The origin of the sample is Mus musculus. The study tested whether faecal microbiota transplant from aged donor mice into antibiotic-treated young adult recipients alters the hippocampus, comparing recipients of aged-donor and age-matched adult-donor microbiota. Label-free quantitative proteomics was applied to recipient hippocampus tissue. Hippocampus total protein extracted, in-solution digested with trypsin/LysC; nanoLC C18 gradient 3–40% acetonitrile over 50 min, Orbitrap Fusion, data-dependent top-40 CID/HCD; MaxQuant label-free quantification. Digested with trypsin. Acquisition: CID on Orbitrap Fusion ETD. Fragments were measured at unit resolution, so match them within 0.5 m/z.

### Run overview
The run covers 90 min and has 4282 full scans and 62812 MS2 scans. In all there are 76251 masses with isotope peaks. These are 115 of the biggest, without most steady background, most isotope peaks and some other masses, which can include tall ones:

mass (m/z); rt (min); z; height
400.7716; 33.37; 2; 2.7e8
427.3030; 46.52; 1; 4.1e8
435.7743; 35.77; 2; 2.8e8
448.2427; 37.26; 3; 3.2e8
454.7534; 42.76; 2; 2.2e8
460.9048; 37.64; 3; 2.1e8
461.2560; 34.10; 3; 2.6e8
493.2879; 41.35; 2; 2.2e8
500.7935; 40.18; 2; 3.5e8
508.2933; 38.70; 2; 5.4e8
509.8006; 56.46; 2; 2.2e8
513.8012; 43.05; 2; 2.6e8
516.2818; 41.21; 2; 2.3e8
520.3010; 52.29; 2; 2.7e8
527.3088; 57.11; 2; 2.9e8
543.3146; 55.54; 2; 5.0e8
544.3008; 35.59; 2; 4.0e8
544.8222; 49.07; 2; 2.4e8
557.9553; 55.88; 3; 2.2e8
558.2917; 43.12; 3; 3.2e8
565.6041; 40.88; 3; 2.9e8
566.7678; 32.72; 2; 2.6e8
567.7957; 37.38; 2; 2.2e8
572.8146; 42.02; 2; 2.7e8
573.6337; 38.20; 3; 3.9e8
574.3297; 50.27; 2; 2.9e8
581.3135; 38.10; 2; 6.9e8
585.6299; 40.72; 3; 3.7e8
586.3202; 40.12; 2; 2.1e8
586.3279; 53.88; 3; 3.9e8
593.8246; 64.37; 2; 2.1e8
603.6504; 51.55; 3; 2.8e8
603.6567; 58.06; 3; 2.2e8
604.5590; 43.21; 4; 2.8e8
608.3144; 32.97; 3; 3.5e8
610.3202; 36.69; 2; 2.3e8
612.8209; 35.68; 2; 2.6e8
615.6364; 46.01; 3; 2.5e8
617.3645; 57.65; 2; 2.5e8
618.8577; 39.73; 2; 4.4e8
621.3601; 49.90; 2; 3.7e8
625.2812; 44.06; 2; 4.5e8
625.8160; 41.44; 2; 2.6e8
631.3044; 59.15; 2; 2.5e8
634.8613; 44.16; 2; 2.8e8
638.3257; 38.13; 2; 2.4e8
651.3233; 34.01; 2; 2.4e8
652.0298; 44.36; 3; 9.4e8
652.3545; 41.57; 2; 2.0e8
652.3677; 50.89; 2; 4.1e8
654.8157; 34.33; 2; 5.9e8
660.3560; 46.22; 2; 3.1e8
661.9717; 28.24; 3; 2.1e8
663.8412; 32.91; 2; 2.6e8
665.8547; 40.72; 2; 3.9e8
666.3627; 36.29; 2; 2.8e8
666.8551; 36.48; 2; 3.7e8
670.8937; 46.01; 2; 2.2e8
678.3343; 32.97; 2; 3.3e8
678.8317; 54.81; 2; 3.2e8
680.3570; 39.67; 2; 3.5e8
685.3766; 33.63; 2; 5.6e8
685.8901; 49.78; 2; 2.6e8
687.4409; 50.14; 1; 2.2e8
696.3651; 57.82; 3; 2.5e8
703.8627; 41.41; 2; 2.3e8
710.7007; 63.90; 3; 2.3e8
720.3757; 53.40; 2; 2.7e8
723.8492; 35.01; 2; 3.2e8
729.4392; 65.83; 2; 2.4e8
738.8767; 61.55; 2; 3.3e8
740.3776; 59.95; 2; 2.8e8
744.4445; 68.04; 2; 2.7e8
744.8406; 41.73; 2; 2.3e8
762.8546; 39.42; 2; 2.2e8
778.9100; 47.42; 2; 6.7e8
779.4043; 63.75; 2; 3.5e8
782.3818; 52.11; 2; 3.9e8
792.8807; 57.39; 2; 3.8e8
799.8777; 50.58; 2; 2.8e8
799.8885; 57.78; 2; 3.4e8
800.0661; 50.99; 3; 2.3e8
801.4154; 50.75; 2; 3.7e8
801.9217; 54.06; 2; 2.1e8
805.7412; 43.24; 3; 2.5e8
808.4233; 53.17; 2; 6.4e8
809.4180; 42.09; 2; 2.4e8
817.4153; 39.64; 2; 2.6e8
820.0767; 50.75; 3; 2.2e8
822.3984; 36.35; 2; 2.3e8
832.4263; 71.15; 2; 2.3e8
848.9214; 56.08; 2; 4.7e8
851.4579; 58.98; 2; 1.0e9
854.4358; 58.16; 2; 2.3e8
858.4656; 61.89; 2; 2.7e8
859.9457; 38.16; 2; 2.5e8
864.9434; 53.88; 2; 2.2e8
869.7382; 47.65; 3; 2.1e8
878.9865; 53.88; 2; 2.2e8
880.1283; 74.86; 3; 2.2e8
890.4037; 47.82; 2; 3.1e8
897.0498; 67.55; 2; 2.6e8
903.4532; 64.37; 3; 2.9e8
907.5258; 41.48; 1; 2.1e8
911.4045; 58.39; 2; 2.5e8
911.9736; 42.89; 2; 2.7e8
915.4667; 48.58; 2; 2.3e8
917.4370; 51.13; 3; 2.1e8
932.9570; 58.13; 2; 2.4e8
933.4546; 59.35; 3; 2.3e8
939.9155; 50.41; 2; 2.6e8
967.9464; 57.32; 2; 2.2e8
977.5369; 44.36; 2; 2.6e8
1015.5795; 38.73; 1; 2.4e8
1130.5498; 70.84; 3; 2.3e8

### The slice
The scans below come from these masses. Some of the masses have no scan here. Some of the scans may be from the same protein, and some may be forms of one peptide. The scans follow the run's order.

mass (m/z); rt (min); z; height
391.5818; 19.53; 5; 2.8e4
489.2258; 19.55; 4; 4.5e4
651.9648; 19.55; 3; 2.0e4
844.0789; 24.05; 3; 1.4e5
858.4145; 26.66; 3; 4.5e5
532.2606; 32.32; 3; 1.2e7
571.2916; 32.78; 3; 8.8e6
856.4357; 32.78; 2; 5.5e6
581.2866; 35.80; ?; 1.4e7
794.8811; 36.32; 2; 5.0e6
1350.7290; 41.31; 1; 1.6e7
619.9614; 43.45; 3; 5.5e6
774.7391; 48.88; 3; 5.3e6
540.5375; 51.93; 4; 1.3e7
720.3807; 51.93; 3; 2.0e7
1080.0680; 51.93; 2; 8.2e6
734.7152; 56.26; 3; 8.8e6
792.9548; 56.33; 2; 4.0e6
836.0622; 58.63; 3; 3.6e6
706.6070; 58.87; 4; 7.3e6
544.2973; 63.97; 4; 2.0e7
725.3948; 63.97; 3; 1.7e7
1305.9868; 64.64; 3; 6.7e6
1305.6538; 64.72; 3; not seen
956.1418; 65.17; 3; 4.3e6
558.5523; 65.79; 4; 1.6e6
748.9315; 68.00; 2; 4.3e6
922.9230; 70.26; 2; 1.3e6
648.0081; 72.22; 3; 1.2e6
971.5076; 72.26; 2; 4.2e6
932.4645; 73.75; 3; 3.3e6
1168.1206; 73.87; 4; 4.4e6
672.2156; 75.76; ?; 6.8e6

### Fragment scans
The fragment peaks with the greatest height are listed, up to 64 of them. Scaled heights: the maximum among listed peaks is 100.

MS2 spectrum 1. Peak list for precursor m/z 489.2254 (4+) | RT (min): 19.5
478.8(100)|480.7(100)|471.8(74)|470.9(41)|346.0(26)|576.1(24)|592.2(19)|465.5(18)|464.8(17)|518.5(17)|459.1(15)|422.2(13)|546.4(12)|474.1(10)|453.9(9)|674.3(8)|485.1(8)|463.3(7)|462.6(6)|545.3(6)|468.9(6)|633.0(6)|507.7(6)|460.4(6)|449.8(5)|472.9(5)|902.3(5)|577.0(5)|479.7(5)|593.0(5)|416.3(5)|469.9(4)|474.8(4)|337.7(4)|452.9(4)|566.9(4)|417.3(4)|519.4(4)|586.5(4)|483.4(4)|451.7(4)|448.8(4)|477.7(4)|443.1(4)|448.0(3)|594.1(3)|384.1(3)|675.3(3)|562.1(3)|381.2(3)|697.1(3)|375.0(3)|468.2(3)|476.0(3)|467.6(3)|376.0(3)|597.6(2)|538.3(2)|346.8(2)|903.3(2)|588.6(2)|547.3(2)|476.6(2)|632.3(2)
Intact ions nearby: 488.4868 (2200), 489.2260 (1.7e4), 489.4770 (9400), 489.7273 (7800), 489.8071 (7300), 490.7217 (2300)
Peptide: (carb)-HHEDEIDHHSKEIER 85% / anything else 15%
From: ATPase inhibitor, mitochondrial (Atp5if1, O35143)
Marked peaks: 546.4 is y4; 674.3 is y5; 518.5 is y8++; 576.1 is y9++; 422.2 is y10+++; 592.2 is y14+++; 346.0 is y8+++ or b5++; 485.1 is parent-H2O++++; 547.3 is y4 iso1; 675.3 is y5 iso1

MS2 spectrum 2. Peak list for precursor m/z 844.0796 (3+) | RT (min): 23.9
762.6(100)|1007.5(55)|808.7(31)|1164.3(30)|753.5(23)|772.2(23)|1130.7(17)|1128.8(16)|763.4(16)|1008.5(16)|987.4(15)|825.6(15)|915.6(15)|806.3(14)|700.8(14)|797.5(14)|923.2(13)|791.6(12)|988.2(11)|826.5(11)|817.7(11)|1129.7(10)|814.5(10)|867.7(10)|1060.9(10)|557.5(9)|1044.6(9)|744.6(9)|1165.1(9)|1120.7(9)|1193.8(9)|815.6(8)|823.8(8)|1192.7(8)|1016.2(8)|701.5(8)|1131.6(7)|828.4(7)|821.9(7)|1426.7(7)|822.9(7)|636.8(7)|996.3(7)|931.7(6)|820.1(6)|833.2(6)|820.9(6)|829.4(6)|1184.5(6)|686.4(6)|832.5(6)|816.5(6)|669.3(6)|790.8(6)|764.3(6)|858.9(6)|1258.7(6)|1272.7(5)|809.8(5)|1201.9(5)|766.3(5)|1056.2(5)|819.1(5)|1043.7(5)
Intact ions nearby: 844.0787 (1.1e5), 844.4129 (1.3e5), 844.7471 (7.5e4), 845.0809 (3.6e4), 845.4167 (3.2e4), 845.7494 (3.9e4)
Peptide: SEGHEEKPLPPAQSQTQEGGPAAGK 99%
From: Microtubule-associated protein 6 (Map6, Q7TSJ2)
Marked peaks: 686.4 is y8; 814.5 is y9; 915.6 is y10; 1043.7 is y11; 1130.7 is y12; 1258.7 is y13; 1426.7 is y15; 762.6 is y16++; 819.1 is y17++; 867.7 is y18++; 931.7 is y19++; 996.3 is y20++; 1060.9 is y21++; 772.2 is y23+++; 669.3 is b6; 1007.5 is b9; 1272.7 is b12; 636.8 is b12++; 700.8 is b13++; 744.6 is b14++; 808.7 is b15++; 1016.2 is b19++; 1044.6 is b20++; 1128.8 is b22++; 1164.3 is b23++; 1192.7 is b24++; 557.5 is y7 or y12-NH3++; 753.5 is y16-H2O++ or y22+++; 797.5 is b7 or y9-NH3; 1008.5 is b9 iso1; 1131.6 is y12 iso1

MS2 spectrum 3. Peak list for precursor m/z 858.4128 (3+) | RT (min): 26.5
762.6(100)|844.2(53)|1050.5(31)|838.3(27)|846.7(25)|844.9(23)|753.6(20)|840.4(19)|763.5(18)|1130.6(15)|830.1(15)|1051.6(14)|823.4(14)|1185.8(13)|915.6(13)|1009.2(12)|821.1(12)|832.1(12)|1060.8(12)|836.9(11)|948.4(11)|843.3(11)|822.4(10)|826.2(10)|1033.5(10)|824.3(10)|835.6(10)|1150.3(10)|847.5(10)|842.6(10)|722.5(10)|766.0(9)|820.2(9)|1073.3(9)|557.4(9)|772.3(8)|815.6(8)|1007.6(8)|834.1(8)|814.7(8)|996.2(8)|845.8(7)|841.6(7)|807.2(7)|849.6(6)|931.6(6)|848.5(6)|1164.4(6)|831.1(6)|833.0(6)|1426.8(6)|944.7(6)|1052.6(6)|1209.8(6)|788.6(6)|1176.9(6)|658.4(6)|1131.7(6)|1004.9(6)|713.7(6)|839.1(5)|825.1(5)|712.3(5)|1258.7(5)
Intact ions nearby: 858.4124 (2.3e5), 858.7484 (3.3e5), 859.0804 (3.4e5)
Compared with scan 2, this peptide measures about 43.00 Da heavier. Shared peaks include scan 2's y12, y13, y15, y16++, y19++, y20++, y21++ and y23+++. Shifted by that mass, divided by the ion's charge: that scan's b6 to 712.3, b9 to 1050.5, b13++ to 722.5, b14++ to 766.0, b15++ to 830.1.
Peptide: (carb)-SEGHEEKPLPPAQSQTQEGGPAAGK 75% / anything else 25%
From: Microtubule-associated protein 6 (Map6, Q7TSJ2), if the peptide is right
Marked peaks: 557.4 is y7; 915.6 is y10; 1130.6 is y12; 1258.7 is y13; 1426.8 is y15; 762.6 is y16++; 931.6 is y19++; 996.2 is y20++; 1060.8 is y21++; 772.3 is y23+++; 712.3 is b6; 840.4 is b7; 1050.5 is b9; 722.5 is b13++; 766.0 is b14++; 830.1 is b15++; 944.7 is b17++; 1009.2 is b18++; 1150.3 is b22++; 1185.8 is b23++; 822.4 is b7-H2O; 823.4 is b7-NH3; 1033.5 is b9-NH3; 821.1 is b15-H2O++; 1051.6 is b9 iso1; 1131.7 is y12 iso1

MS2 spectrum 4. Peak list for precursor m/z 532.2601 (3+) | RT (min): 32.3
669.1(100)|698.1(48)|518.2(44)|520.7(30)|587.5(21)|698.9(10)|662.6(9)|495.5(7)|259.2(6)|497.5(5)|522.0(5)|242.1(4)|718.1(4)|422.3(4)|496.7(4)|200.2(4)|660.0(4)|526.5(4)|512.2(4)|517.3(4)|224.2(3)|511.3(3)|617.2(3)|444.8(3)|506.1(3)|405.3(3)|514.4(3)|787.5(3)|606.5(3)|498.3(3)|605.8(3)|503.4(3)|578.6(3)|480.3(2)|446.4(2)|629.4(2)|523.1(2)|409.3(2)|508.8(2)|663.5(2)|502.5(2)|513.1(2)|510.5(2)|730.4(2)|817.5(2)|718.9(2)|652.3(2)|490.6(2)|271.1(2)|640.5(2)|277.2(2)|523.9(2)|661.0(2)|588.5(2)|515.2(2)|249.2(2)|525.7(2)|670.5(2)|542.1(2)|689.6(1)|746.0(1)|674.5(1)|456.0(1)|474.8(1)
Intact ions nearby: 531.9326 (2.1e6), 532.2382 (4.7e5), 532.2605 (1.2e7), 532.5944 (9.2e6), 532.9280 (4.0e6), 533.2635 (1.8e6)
Peptide: (carb)-SKYLATASTMDHAR 80% / SK(carb)YLATASTMDHAR 5%
From: Isoform 4 of Myelin basic protein (Mbp, P04370-4) (or a close relative)
Marked peaks for the first candidate: 629.4 is y5; 409.3 is y7++; 495.5 is y9++; 587.5 is y11++; 669.1 is y12++; 259.2 is b2; 422.3 is b3; 606.5 is b5; 480.3 is y4-H2O; 242.1 is b2-NH3; 517.3 is b4-H2O; 518.2 is b4-NH3

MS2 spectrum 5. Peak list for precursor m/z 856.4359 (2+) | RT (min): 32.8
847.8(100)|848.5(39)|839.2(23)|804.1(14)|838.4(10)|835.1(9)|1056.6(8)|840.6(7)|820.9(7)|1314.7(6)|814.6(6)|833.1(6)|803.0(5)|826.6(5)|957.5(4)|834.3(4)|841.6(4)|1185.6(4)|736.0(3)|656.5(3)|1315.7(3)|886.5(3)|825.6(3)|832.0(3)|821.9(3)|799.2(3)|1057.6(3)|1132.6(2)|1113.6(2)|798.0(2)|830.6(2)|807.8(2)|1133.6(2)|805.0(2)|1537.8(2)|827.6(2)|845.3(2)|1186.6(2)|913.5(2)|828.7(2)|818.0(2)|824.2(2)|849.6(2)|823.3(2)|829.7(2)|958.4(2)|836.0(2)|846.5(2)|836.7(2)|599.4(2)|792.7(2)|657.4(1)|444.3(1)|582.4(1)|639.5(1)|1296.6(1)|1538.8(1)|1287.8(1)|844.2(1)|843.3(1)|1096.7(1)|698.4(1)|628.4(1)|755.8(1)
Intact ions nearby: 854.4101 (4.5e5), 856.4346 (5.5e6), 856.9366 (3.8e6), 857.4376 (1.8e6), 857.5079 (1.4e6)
Peptide: QIREEVASTVSSSYR 99%
From: Microtubule-associated protein 6 (Map6, Q7TSJ2)
Marked peaks: 698.4 is y6; 886.5 is y8; 957.5 is y9; 1056.6 is y10; 1185.6 is y11; 1314.7 is y12; 736.0 is y13++; 656.5 is b5; 826.6 is b7; 913.5 is b8; 1113.6 is b10; 1537.8 is b14; 847.8 is parent-H2O++; 657.4 is b5 iso1; 827.6 is b7 iso1; 958.4 is y9 iso1; 1057.6 is y10 iso1; 1186.6 is y11 iso1; 1315.7 is y12 iso1; 1538.8 is b14 iso1

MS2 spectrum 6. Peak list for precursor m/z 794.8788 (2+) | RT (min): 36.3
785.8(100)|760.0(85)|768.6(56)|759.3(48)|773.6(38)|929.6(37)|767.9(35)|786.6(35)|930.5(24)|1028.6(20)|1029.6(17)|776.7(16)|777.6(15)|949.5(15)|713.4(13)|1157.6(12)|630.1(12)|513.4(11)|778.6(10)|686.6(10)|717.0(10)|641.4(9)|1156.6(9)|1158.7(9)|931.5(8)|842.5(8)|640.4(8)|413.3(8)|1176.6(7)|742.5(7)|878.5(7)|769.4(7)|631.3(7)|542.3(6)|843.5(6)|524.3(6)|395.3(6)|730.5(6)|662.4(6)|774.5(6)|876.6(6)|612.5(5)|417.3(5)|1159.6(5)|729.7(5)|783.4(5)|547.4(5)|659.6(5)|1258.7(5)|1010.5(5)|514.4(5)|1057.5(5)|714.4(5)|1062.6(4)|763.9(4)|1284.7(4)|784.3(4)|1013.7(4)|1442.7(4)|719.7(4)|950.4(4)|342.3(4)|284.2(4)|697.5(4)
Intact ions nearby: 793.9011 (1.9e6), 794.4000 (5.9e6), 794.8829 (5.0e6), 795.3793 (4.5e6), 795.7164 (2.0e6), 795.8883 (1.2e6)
Peptide: (carb)-INAANIATDDERDK 90%
From: Sodium/potassium-transporting ATPase subunit beta-2 (Atp1b2, P14231)
Marked peaks: 547.4 is y4; 662.4 is y5; 878.5 is y7; 949.5 is y8; 1062.6 is y9; 1176.6 is y10; 717.0 is y13++; 342.3 is b3; 413.3 is b4; 640.4 is b6; 1442.7 is b13; 759.3 is y6-H2O; 395.3 is b4-H2O; 612.5 is a6; 785.8 is parent-H2O++; 950.4 is y8 iso1

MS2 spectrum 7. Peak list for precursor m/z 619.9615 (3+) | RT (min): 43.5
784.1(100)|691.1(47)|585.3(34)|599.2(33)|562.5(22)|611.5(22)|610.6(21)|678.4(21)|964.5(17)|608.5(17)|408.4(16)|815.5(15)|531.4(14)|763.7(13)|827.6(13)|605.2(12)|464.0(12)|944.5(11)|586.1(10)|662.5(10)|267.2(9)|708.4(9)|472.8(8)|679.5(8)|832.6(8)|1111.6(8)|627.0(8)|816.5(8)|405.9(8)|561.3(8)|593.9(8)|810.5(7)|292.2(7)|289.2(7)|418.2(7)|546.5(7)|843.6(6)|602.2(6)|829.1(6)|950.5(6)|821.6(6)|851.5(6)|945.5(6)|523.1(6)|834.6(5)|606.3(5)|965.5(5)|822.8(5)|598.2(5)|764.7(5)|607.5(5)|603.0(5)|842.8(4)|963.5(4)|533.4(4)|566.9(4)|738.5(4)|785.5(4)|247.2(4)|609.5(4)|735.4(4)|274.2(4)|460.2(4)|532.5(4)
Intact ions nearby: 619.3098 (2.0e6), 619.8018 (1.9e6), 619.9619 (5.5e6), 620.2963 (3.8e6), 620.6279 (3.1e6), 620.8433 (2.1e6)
Peptide: (cam)-FSWGAEGQKPGFGYGGR 80% / anything else 20%
From: Isoform 4 of Myelin basic protein (Mbp, P04370-4) (or a close relative), if the peptide is right
Marked peaks: 289.2 is y3; 810.5 is y8; 405.9 is y8++; 562.5 is y11++; 627.0 is y12++; 662.5 is y13++; 691.1 is y14++; 784.1 is y15++; 827.6 is y16++; 292.2 is b2; 735.4 is b6; 785.5 is b14++; 274.2 is b2-H2O; 460.2 is b3-H2O

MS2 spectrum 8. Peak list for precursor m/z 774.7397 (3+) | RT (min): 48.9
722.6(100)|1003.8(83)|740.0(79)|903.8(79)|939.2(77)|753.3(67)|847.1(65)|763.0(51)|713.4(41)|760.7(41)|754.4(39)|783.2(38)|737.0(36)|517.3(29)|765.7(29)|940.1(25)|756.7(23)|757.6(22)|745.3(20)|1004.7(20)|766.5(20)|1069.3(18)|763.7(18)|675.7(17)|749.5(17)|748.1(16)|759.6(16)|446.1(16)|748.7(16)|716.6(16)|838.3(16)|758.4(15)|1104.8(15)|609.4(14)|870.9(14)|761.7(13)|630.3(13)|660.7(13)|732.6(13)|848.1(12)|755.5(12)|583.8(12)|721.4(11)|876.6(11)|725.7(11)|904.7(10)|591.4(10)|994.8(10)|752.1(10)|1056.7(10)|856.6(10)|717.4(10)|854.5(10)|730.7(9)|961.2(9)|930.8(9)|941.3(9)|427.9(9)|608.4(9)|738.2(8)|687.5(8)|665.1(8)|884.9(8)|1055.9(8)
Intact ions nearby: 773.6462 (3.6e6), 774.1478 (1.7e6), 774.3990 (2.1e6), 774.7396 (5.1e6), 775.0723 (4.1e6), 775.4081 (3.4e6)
Peptide: (carb)-AAMEALQSQALHATSQQPLRK 35% / anything else 65%
From: Septin-8 (Septin8, Q8CHH9), if the peptide is right
Marked peaks: 856.6 is y7; 675.7 is y12++; 783.2 is y14++; 847.1 is y15++; 903.8 is y16++; 939.2 is y17++; 1003.8 is y18++; 1069.3 is y19++; 713.4 is y19+++; 1104.8 is y20++; 737.0 is y20+++; 446.1 is b4; 517.3 is b5; 630.3 is b6

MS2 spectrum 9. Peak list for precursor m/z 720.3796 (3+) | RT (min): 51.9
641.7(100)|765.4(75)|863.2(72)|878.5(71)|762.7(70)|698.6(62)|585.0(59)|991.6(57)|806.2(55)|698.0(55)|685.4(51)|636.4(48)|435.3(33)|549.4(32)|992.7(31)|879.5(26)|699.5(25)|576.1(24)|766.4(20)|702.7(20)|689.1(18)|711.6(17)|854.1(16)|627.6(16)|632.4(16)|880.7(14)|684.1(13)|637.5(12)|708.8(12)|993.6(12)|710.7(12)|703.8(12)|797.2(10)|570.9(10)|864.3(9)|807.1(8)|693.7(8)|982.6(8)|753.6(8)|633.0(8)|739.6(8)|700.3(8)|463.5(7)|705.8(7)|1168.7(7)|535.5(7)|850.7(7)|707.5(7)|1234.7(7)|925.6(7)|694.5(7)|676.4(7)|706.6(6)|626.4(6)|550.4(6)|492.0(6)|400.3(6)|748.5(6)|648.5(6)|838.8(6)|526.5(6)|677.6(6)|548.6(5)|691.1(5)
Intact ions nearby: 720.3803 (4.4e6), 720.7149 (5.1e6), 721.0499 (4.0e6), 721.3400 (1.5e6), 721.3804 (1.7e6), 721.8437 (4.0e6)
Peptide: RKDPELWGSVLLESNPYR 99%
From: Clathrin heavy chain 1 (Cltc, Q68FD5)
Marked peaks: 435.3 is y3; 549.4 is y4; 636.4 is y5; 765.4 is y6; 878.5 is y7; 991.6 is y8; 1234.7 is y11; 400.3 is b3; 626.4 is b5; 739.6 is b6; 925.6 is b7; 463.5 is b7++; 982.6 is b8; 492.0 is b8++; 535.5 is b9++; 1168.7 is b10; 585.0 is b10++; 641.7 is b11++; 698.0 is b12++; 762.7 is b13++; 806.2 is b14++; 863.2 is b15++; 526.5 is b9-H2O++; 632.4 is b11-H2O++; 689.1 is b12-H2O++; 753.6 is b13-H2O++; 797.2 is b14-H2O++; 854.1 is b15-H2O++; 576.1 is b10-H2O++ or b15+++; 550.4 is y4 iso1; 637.5 is y5 iso1; 766.4 is y6 iso1; 879.5 is y7 iso1; 992.7 is y8 iso1

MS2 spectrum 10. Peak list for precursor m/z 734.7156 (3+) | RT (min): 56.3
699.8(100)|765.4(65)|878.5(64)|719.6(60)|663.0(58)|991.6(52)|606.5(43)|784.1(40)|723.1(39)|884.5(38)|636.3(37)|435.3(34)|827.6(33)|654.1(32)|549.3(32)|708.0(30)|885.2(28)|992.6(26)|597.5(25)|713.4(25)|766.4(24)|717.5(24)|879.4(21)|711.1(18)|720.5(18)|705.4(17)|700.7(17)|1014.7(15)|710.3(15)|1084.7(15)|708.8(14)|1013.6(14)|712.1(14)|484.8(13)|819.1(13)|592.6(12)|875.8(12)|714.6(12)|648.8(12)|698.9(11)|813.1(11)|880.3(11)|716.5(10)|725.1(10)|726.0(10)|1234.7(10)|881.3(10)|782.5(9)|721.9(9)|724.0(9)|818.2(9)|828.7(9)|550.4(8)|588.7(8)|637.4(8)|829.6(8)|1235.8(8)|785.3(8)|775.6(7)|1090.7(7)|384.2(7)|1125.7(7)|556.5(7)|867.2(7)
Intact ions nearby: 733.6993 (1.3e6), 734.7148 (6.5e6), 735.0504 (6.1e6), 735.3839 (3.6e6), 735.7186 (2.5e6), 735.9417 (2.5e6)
Against scan 9, the neutral mass is about 43.01 Da heavier. Recurring here: scan 9's y3, y4, y5, y6, y7, y8 and y11. Shifted by that mass, divided by the ion's charge: that scan's b6 to 782.5, b7++ to 484.8, b10++ to 606.5, b11++ to 663.0, b12++ to 719.6.
Peptide: (carb)-RKDPELWGSVLLESNPYR 75% / anything else 25%
From: Clathrin heavy chain 1 (Cltc, Q68FD5), if the peptide is right
Marked peaks: 435.3 is y3; 549.3 is y4; 636.3 is y5; 765.4 is y6; 878.5 is y7; 991.6 is y8; 1090.7 is y9; 1234.7 is y11; 711.1 is y12++; 782.5 is b6; 484.8 is b7++; 606.5 is b10++; 663.0 is b11++; 719.6 is b12++; 784.1 is b13++; 827.6 is b14++; 884.5 is b15++; 1014.7 is b17++; 597.5 is b10-H2O++; 654.1 is b11-H2O++; 550.4 is y4 iso1; 637.4 is y5 iso1; 766.4 is y6 iso1; 879.4 is y7 iso1; 992.6 is y8 iso1; 1235.8 is y11 iso1

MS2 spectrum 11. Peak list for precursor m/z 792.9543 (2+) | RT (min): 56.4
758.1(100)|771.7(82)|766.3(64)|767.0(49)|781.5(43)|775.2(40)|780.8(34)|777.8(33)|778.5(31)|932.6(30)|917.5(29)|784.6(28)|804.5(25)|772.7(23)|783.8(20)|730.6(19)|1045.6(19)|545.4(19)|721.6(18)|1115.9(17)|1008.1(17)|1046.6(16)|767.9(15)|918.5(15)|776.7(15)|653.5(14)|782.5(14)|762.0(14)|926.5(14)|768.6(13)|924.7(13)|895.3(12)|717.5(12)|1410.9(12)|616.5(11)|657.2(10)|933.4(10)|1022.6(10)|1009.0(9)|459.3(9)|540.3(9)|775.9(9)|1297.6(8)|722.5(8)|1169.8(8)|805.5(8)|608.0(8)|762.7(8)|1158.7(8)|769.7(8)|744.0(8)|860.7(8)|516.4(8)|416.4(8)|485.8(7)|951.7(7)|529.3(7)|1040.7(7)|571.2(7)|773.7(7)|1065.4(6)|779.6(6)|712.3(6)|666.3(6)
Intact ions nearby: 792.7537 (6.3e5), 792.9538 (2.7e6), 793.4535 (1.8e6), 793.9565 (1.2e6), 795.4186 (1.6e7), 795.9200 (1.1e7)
Peptide: AELLLLQSTAEQLR 99%
From: Neuronal pentraxin receptor (Nptxr, Q99J85)
Marked peaks: 416.4 is y3; 545.4 is y4; 616.5 is y5; 717.5 is y6; 804.5 is y7; 932.6 is y8; 1045.6 is y9; 1158.7 is y10; 540.3 is b5; 653.5 is b6; 781.5 is b7; 1040.7 is b10; 1169.8 is b11; 1297.6 is b12; 1410.9 is b13; 951.7 is b9-H2O; 1022.6 is b10-H2O; 782.5 is b7 iso1; 805.5 is y7 iso1; 933.4 is y8 iso1

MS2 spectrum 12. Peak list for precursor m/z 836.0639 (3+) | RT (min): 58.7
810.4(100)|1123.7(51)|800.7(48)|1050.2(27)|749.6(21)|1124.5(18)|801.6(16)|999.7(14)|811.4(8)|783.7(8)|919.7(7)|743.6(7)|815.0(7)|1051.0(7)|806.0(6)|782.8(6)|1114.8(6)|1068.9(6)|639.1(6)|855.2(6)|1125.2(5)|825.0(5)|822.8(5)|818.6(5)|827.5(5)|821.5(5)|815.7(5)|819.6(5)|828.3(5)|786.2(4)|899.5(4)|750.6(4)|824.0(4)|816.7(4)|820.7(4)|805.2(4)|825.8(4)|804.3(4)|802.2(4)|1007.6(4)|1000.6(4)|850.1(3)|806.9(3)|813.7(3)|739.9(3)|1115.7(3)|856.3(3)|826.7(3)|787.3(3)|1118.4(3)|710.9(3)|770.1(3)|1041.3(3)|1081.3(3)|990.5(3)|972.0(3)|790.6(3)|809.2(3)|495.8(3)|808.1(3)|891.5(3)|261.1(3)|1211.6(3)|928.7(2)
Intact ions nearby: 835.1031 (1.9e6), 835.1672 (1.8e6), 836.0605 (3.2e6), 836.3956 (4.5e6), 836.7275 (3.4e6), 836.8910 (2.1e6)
Peptide: FLFTC(cam)ETESDQREWIAAFQK 99%
From: ArfGAP with dual PH domains 1 (Adap1, E9PY16)
Marked peaks: 639.1 is y10++; 739.9 is y12++; 919.7 is y15++; 999.7 is y16++; 1050.2 is y17++; 1123.7 is y18++; 261.1 is b2; 899.5 is b7; 972.0 is b15++; 1007.6 is b16++; 749.6 is y18+++ or b12-NH3++

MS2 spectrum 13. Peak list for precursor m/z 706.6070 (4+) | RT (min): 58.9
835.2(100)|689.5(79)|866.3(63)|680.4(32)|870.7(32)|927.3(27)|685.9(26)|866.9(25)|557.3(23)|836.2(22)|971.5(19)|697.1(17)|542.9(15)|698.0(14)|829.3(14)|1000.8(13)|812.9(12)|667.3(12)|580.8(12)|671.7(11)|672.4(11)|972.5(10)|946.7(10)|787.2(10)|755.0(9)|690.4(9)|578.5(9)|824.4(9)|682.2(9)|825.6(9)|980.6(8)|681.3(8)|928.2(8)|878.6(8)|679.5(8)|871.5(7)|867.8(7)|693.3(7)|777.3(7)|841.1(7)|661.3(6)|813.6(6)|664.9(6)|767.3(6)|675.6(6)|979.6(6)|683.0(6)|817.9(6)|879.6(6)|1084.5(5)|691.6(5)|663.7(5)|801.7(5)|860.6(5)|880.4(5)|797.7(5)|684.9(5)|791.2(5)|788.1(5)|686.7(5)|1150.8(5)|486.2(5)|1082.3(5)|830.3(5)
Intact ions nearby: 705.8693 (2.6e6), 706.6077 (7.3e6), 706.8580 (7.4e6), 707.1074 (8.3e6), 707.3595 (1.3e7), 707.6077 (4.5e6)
Peptide: VQC(cam)C(cam)LYFIAPSGHGLKPLDIEFMK 90%
From: Septin-7 (Septin7, O55131)
Marked peaks: 667.3 is y5; 835.2 is y15++; 557.3 is y15+++; 870.7 is y16++; 580.8 is y16+++; 927.3 is y17++; 1000.8 is y18++; 1082.3 is y19++; 812.9 is y21+++; 866.3 is y22+++; 661.3 is b5; 824.4 is b6; 971.5 is b7; 1084.5 is b8; 972.5 is b7 iso1

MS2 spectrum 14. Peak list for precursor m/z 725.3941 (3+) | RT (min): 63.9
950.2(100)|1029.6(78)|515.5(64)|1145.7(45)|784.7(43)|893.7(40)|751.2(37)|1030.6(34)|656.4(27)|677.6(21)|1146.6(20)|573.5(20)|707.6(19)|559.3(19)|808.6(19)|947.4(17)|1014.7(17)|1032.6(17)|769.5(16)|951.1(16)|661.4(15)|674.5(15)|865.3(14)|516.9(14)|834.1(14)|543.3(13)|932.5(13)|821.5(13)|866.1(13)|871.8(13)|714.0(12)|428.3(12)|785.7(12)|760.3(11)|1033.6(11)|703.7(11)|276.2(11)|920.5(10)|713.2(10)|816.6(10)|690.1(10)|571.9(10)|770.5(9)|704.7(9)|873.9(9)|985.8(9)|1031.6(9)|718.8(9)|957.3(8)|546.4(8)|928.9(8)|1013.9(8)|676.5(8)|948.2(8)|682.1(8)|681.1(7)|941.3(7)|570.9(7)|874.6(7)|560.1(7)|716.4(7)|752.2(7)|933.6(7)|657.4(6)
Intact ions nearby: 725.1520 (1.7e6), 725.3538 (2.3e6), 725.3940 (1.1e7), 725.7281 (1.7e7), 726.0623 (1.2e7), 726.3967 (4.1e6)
Peptide: FKLGLDFPNLPYLIDGSHK 99%
From: Glutathione S-transferase Mu 1 (Gstm1, P10649) (or a close relative)
Marked peaks: 428.3 is y4; 543.3 is y5; 656.4 is y6; 769.5 is y7; 932.5 is y8; 1029.6 is y9; 515.5 is y9++; 571.9 is y10++; 677.6 is y12++; 751.2 is y13++; 808.6 is y14++; 893.7 is y16++; 950.2 is y17++; 676.5 is y18+++; 276.2 is b2; 559.3 is b5; 674.5 is b6; 821.5 is b7; 1032.6 is b9; 516.9 is b9++; 1145.7 is b10; 573.5 is b10++; 703.7 is b12++; 760.3 is b13++; 816.6 is b14++; 865.3 is y15++ or b15-H2O++; 770.5 is y7 iso1; 933.6 is y8 iso1; 1030.6 is y9 iso1; 1033.6 is b9 iso1; 1146.6 is b10 iso1

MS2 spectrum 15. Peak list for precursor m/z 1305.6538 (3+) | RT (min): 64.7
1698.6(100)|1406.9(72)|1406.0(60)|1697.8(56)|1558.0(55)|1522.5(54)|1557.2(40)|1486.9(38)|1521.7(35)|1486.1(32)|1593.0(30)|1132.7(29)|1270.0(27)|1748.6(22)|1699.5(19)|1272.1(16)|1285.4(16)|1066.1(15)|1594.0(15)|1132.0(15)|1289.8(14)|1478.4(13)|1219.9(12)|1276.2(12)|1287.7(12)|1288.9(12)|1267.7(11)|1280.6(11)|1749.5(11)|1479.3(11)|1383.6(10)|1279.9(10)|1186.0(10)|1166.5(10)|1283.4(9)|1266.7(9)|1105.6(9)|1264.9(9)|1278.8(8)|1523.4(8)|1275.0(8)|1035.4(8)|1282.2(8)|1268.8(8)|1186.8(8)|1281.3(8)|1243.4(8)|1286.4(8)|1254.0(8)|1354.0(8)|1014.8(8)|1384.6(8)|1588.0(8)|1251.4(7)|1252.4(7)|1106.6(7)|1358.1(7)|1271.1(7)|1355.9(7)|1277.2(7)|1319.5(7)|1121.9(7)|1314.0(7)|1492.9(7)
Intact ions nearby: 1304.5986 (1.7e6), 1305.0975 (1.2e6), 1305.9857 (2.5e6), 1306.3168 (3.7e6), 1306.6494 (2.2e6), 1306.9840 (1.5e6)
Peptide: FLC(cam)TPLAAAC(cam)PSGAEQGDAAGERAELLLLQSTAEQLR 90%
From: Neuronal pentraxin receptor (Nptxr, Q99J85)
Marked peaks: 1035.4 is y19++; 1285.4 is y24++; 1406.0 is y27++; 1486.1 is y28++; 1521.7 is y29++; 1557.2 is y30++; 1697.8 is y33++; 1132.0 is y33+++; 1105.6 is b10; 1166.5 is b23++; 1106.6 is b10 iso1

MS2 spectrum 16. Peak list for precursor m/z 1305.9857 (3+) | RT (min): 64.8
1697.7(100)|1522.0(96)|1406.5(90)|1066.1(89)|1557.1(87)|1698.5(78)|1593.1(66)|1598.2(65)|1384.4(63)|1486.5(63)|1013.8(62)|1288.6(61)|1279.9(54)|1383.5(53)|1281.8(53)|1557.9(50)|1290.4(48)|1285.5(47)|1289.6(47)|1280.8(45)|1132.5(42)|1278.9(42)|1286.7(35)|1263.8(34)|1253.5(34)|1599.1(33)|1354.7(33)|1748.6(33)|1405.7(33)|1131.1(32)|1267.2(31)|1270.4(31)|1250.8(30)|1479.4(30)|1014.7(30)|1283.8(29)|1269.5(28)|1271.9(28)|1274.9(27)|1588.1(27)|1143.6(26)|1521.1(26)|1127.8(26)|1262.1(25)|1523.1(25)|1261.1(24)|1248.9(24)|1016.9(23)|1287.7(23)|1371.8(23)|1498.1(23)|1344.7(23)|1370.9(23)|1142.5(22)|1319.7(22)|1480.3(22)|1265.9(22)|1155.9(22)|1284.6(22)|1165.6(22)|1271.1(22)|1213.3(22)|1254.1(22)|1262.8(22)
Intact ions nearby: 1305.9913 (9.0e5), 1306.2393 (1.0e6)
Peptide: FLC(cam)TPLAAAC(cam)PSGAEQ(deam)GDAAGERAELLLLQSTAEQLR 10% / DGLDRTELLPLSPLSPTM(ox)EEEPLIIFLSGDEDTEK 10% / FLC(cam)TPLAAAC(cam)PSGAEQGDAAGERAELLLLQ(deam)STAEQLR 5% / anything else 75%
From: Neuronal pentraxin receptor (Nptxr, Q99J85), if the peptide is right
Marked peaks for the first candidate: 1271.9 is y11; 1285.5 is y24++; 1406.5 is y27++; 1486.5 is y28++; 1522.0 is y29++; 1593.1 is y31++; 1697.7 is y33++; 1132.5 is y33+++; 1748.6 is y34++; 1557.1 is b30++ or y30++

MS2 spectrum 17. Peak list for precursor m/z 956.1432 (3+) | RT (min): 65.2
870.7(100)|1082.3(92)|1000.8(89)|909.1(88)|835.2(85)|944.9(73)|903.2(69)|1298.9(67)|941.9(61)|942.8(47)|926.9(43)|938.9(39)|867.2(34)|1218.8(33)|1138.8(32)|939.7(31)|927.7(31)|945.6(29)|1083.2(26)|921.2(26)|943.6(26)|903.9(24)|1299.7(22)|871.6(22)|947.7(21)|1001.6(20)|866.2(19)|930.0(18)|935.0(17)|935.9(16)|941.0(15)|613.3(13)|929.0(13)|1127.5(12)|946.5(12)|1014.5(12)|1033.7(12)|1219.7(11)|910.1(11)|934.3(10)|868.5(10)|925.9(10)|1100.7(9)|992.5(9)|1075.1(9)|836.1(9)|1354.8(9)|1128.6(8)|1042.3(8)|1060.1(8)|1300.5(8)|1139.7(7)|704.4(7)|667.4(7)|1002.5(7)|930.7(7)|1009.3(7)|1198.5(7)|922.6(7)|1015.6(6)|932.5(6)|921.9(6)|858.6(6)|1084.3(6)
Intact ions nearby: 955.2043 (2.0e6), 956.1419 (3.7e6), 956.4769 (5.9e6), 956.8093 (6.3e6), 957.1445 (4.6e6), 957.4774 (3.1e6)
Peptide: (carb)-VQC(cam)C(cam)LYFIAPSGHGLKPLDIEFMK 35% / anything else 65%
From: Septin-7 (Septin7, O55131), if the peptide is right
Marked peaks: 667.4 is y5; 992.5 is y8; 835.2 is y15++; 870.7 is y16++; 926.9 is y17++; 1000.8 is y18++; 1082.3 is y19++; 1138.8 is y20++; 1218.8 is y21++; 1298.9 is y22++; 909.1 is y23+++; 704.4 is b5; 867.2 is b6; 1014.5 is b7; 1127.5 is b8; 1198.5 is b9; 1100.7 is b19++; 1015.6 is b7 iso1; 1128.6 is b8 iso1

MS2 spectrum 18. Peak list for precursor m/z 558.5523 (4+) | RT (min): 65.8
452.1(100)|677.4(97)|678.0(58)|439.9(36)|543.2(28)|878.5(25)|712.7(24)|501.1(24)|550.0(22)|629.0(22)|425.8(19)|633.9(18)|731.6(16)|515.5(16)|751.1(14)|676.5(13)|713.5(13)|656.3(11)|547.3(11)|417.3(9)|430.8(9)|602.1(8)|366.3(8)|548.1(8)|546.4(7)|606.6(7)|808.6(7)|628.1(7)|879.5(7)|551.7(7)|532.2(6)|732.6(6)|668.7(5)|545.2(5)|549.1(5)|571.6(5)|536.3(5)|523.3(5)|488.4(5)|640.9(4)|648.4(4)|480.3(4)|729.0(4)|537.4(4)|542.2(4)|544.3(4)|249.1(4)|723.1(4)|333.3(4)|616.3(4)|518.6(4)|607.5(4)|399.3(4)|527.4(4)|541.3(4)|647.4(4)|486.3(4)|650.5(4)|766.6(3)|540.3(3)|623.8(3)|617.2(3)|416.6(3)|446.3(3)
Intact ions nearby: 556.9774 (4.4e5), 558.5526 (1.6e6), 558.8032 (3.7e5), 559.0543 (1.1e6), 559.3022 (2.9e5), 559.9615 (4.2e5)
Relative to scan 14, the neutral mass is about 57.02 Da heavier. Recurring here: that scan's y5, y6, y9++, y12++, y13++, y14++ and y18+++. Shifted by that mass: scan 14's b2 to 333.3, b5 to 616.3, b7 to 878.5.
Peptide: (cam)-FKLGLDFPNLPYLIDGSHK 75% / FK(cam)LGLDFPNLPYLIDGSHK 5% / anything else 20%
From: Glutathione S-transferase Mu 1 (Gstm1, P10649) (or a close relative), if the peptide is right
Marked peaks for the first candidate: 543.2 is y5; 656.3 is y6; 515.5 is y9++; 629.0 is y11++; 677.4 is y12++; 452.1 is y12+++; 751.1 is y13++; 501.1 is y13+++; 808.6 is y14++; 633.9 is y17+++; 676.5 is y18+++; 333.3 is b2; 446.3 is b3; 616.3 is b5; 878.5 is b7; 439.9 is b7++; 731.6 is b6 or b12++; 544.3 is y5 iso1; 879.5 is b7 iso1

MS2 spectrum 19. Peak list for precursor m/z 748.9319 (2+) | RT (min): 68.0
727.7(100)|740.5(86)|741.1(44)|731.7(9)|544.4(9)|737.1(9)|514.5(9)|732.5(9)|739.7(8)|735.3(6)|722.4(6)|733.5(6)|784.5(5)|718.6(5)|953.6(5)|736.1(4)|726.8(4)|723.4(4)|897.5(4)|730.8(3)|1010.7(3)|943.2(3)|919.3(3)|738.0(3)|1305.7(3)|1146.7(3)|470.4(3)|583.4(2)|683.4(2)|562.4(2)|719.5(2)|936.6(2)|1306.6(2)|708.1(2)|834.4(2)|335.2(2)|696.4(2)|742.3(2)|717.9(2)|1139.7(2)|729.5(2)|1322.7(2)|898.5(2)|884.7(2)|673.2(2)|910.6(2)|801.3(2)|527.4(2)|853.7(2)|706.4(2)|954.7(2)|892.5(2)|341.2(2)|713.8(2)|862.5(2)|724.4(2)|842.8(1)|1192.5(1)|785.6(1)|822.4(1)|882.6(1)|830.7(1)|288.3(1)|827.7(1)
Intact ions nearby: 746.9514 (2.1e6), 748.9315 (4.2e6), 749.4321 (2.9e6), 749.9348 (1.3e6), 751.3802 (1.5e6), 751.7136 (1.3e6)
Peptide: (carb)-ALLELLTRPGNTR 80% / anything else 20%
From: ArfGAP with dual PH domains 1 (Adap1, E9PY16), if the peptide is right
Marked peaks: 544.4 is y5; 514.5 is y9++; 470.4 is b4; 583.4 is b5; 696.4 is b6; 953.6 is b8; 784.5 is y7-NH3; 897.5 is y8-NH3; 1010.7 is y9-NH3; 936.6 is b8-NH3; 1305.7 is b12-NH3; 739.7 is parent-H2O++; 785.6 is y7-NH3 iso1; 898.5 is y8-NH3 iso1; 954.7 is b8 iso1; 1306.6 is b12-NH3 iso1

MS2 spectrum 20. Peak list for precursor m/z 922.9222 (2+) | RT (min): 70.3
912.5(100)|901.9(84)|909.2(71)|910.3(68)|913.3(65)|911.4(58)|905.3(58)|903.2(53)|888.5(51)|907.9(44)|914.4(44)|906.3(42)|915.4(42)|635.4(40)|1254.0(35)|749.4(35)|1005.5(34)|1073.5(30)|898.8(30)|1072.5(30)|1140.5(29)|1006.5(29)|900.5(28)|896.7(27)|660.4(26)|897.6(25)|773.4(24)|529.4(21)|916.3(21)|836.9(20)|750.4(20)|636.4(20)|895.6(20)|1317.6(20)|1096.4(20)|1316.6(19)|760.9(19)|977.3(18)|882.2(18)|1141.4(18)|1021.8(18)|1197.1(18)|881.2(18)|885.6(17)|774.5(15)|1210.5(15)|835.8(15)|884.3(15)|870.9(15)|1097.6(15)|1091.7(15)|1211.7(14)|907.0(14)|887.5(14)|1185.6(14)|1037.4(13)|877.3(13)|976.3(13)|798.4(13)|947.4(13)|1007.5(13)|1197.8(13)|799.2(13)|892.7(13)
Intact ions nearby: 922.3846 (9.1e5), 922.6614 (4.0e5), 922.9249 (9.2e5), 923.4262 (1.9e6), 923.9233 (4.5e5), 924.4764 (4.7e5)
Peptide: (carb)-MQLIMLC(cam)YNPDFEK 85% / anything else 15%
From: Glutathione S-transferase Mu 1 (Gstm1, P10649)
Marked peaks: 635.4 is y5; 749.4 is y6; 912.5 is y7; 1072.5 is y8; 1185.6 is y9; 1316.6 is y10; 529.4 is b4; 660.4 is b5; 773.4 is b6; 1210.5 is b9; 636.4 is y5 iso1; 750.4 is y6 iso1; 774.5 is b6 iso1; 1211.7 is b9 iso1; 1317.6 is y10 iso1

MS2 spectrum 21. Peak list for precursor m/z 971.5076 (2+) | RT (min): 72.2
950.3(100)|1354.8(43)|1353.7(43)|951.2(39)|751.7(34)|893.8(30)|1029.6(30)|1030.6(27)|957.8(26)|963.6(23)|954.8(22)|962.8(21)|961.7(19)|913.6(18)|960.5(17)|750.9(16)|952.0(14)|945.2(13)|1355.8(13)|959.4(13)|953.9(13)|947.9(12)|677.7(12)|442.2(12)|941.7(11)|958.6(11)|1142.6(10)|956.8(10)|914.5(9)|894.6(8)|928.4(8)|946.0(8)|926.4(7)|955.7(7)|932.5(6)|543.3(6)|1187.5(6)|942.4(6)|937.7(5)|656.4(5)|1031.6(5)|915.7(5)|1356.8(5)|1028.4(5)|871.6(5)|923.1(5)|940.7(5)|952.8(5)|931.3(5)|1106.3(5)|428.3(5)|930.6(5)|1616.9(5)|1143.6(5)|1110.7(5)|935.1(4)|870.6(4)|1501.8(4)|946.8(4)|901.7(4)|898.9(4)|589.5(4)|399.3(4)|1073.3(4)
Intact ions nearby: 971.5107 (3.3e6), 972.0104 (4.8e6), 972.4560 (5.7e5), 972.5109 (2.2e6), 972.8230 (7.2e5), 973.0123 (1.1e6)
Against scan 14, the neutral mass is about 232.16 Da lighter. Recurring here: scan 14's y4, y5, y6, y8, y9, y12++, y13++ and y16++. Moved by the same mass: that scan's b6 to 442.2 (b4 here), b7 to 589.5 (b5 here), b10 to 913.6 (b8 here).
Peptide: (carb)-LGLDFPNLPYLIDGSHK 85% / anything else 15%
From: Glutathione S-transferase Mu 1 (Gstm1, P10649) (or a close relative)
Marked peaks: 428.3 is y4; 543.3 is y5; 656.4 is y6; 932.5 is y8; 1029.6 is y9; 1142.6 is y10; 1353.7 is y12; 677.7 is y12++; 750.9 is y13++; 893.8 is y16++; 442.2 is b4; 589.5 is b5; 913.6 is b8; 962.8 is parent-H2O++; 914.5 is b8 iso1; 1143.6 is y10 iso1; 1354.8 is y12 iso1

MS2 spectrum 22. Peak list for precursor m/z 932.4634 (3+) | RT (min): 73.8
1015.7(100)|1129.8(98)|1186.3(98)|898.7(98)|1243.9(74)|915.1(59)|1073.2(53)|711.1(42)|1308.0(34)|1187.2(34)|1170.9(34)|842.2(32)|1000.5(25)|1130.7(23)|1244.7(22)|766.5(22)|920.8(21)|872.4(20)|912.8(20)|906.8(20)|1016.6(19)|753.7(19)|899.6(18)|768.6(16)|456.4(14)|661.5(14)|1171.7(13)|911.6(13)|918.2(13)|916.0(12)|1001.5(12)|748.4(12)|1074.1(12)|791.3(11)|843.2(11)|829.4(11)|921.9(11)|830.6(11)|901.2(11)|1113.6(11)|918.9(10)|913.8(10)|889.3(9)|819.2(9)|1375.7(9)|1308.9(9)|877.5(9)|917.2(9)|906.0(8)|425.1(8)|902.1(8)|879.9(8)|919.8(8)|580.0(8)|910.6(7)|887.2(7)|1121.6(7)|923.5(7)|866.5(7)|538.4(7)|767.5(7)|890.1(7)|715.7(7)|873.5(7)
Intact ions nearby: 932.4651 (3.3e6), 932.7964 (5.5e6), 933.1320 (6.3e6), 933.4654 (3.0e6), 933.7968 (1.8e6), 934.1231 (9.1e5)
Peptide: RPWFAGDKVTYVDFLAYDILDQY 99%
From: Glutathione S-transferase Mu 1 (Gstm1, P10649) (or a close relative)
Marked peaks: 425.1 is y3; 538.4 is y4; 766.5 is y6; 1000.5 is y8; 1113.6 is y9; 1375.7 is y11; 580.0 is b10++; 661.5 is b11++; 711.1 is b12++; 768.6 is b13++; 842.2 is b14++; 898.7 is b15++; 1015.7 is b17++; 1073.2 is b18++; 715.7 is b18+++; 1129.8 is b19++; 753.7 is b19+++; 1186.3 is b20++; 791.3 is b20+++; 1243.9 is b21++; 1308.0 is b22++; 872.4 is b22+++; 748.4 is y6-H2O; 910.6 is y15-H2O++; 767.5 is y6 iso1; 1001.5 is y8 iso1

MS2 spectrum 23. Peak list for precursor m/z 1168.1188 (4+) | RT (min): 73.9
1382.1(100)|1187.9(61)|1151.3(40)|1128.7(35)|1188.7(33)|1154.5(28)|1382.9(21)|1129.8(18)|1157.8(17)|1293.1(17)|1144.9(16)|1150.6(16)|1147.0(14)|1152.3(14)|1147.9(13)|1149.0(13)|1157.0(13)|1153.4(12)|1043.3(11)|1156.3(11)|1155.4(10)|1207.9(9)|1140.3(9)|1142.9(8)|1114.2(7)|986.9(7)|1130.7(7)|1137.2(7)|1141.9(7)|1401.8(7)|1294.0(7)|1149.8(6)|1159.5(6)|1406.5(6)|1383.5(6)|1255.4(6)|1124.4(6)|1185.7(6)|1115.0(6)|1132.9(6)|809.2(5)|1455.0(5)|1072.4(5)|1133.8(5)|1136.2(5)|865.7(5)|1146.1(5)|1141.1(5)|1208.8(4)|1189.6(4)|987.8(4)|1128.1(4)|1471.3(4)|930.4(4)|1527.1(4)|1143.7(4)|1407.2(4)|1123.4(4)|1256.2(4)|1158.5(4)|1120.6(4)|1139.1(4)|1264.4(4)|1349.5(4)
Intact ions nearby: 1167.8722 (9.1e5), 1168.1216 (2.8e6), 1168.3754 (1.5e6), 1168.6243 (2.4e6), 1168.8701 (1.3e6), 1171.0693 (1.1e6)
Peptide: unidentified

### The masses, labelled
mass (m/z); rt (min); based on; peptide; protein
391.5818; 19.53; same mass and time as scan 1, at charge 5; (carb)-HHEDEIDHHSKEIER; Atp5if1
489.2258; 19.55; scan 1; (carb)-HHEDEIDHHSKEIER; Atp5if1
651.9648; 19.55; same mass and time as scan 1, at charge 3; (carb)-HHEDEIDHHSKEIER; Atp5if1
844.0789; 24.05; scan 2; SEGHEEKPLPPAQSQTQEGGPAAGK; Map6
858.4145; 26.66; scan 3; (carb)-SEGHEEKPLPPAQSQTQEGGPAAGK (uncertain); Map6, if the peptide is right
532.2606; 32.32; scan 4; (carb)-SKYLATASTMDHAR (site uncertain); Mbp (or a close relative)
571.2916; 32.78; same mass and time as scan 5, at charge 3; QIREEVASTVSSSYR; Map6
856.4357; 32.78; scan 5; QIREEVASTVSSSYR; Map6
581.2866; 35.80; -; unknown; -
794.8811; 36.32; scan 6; (carb)-INAANIATDDERDK; Atp1b2
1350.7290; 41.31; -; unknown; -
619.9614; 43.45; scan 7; (cam)-FSWGAEGQKPGFGYGGR (uncertain); Mbp (or a close relative), if the peptide is right
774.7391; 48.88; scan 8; (carb)-AAMEALQSQALHATSQQPLRK (only a guess); Septin8, if the peptide is right
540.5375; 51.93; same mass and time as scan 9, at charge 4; RKDPELWGSVLLESNPYR; Cltc
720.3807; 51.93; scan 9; RKDPELWGSVLLESNPYR; Cltc
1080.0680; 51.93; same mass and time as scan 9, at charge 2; RKDPELWGSVLLESNPYR; Cltc
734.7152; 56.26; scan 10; (carb)-RKDPELWGSVLLESNPYR (uncertain); Cltc, if the peptide is right
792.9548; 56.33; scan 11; AELLLLQSTAEQLR; Nptxr
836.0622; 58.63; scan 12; FLFTC(cam)ETESDQREWIAAFQK; Adap1
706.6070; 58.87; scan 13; VQC(cam)C(cam)LYFIAPSGHGLKPLDIEFMK; Septin7
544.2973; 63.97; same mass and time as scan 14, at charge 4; FKLGLDFPNLPYLIDGSHK; Gstm1 (or a close relative)
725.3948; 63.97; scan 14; FKLGLDFPNLPYLIDGSHK; Gstm1 (or a close relative)
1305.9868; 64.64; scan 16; FLC(cam)TPLAAAC(cam)PSGAEQ(deam)GDAAGERAELLLLQSTAEQLR (only a guess); Nptxr, if the peptide is right
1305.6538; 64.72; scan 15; FLC(cam)TPLAAAC(cam)PSGAEQGDAAGERAELLLLQSTAEQLR; Nptxr
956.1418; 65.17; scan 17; (carb)-VQC(cam)C(cam)LYFIAPSGHGLKPLDIEFMK (only a guess); Septin7, if the peptide is right
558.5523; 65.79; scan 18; (cam)-FKLGLDFPNLPYLIDGSHK (uncertain); Gstm1 (or a close relative), if the peptide is right
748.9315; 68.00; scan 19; (carb)-ALLELLTRPGNTR (uncertain); Adap1, if the peptide is right
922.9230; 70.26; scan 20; (carb)-MQLIMLC(cam)YNPDFEK; Gstm1
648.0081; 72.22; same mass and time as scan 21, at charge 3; (carb)-LGLDFPNLPYLIDGSHK; Gstm1 (or a close relative)
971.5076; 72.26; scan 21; (carb)-LGLDFPNLPYLIDGSHK; Gstm1 (or a close relative)
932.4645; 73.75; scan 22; RPWFAGDKVTYVDFLAYDILDQY; Gstm1 (or a close relative)
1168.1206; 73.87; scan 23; unknown; -
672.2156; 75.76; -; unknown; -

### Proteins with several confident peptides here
- Scans 2 and 5: 2 peptides of Microtubule-associated protein 6 (Map6, Q7TSJ2). These scans cover residues 294-318 and 417-431 of its 906 residues. Scan 3 may belong here too.
- Scans 11 and 15: 2 peptides of Neuronal pentraxin receptor (Nptxr, Q99J85). These scans cover residues 93-129 of its 493 residues. Scan 16 may belong here too.
- Scans 14, 20, 21 and 22: 4 peptides of Glutathione S-transferase Mu 1 (Gstm1, P10649). These scans cover residues 51-69, 109-122 and 145-167 of its 218 residues. 3 of the peptides could also come from a close relative. Scan 18 may belong here too.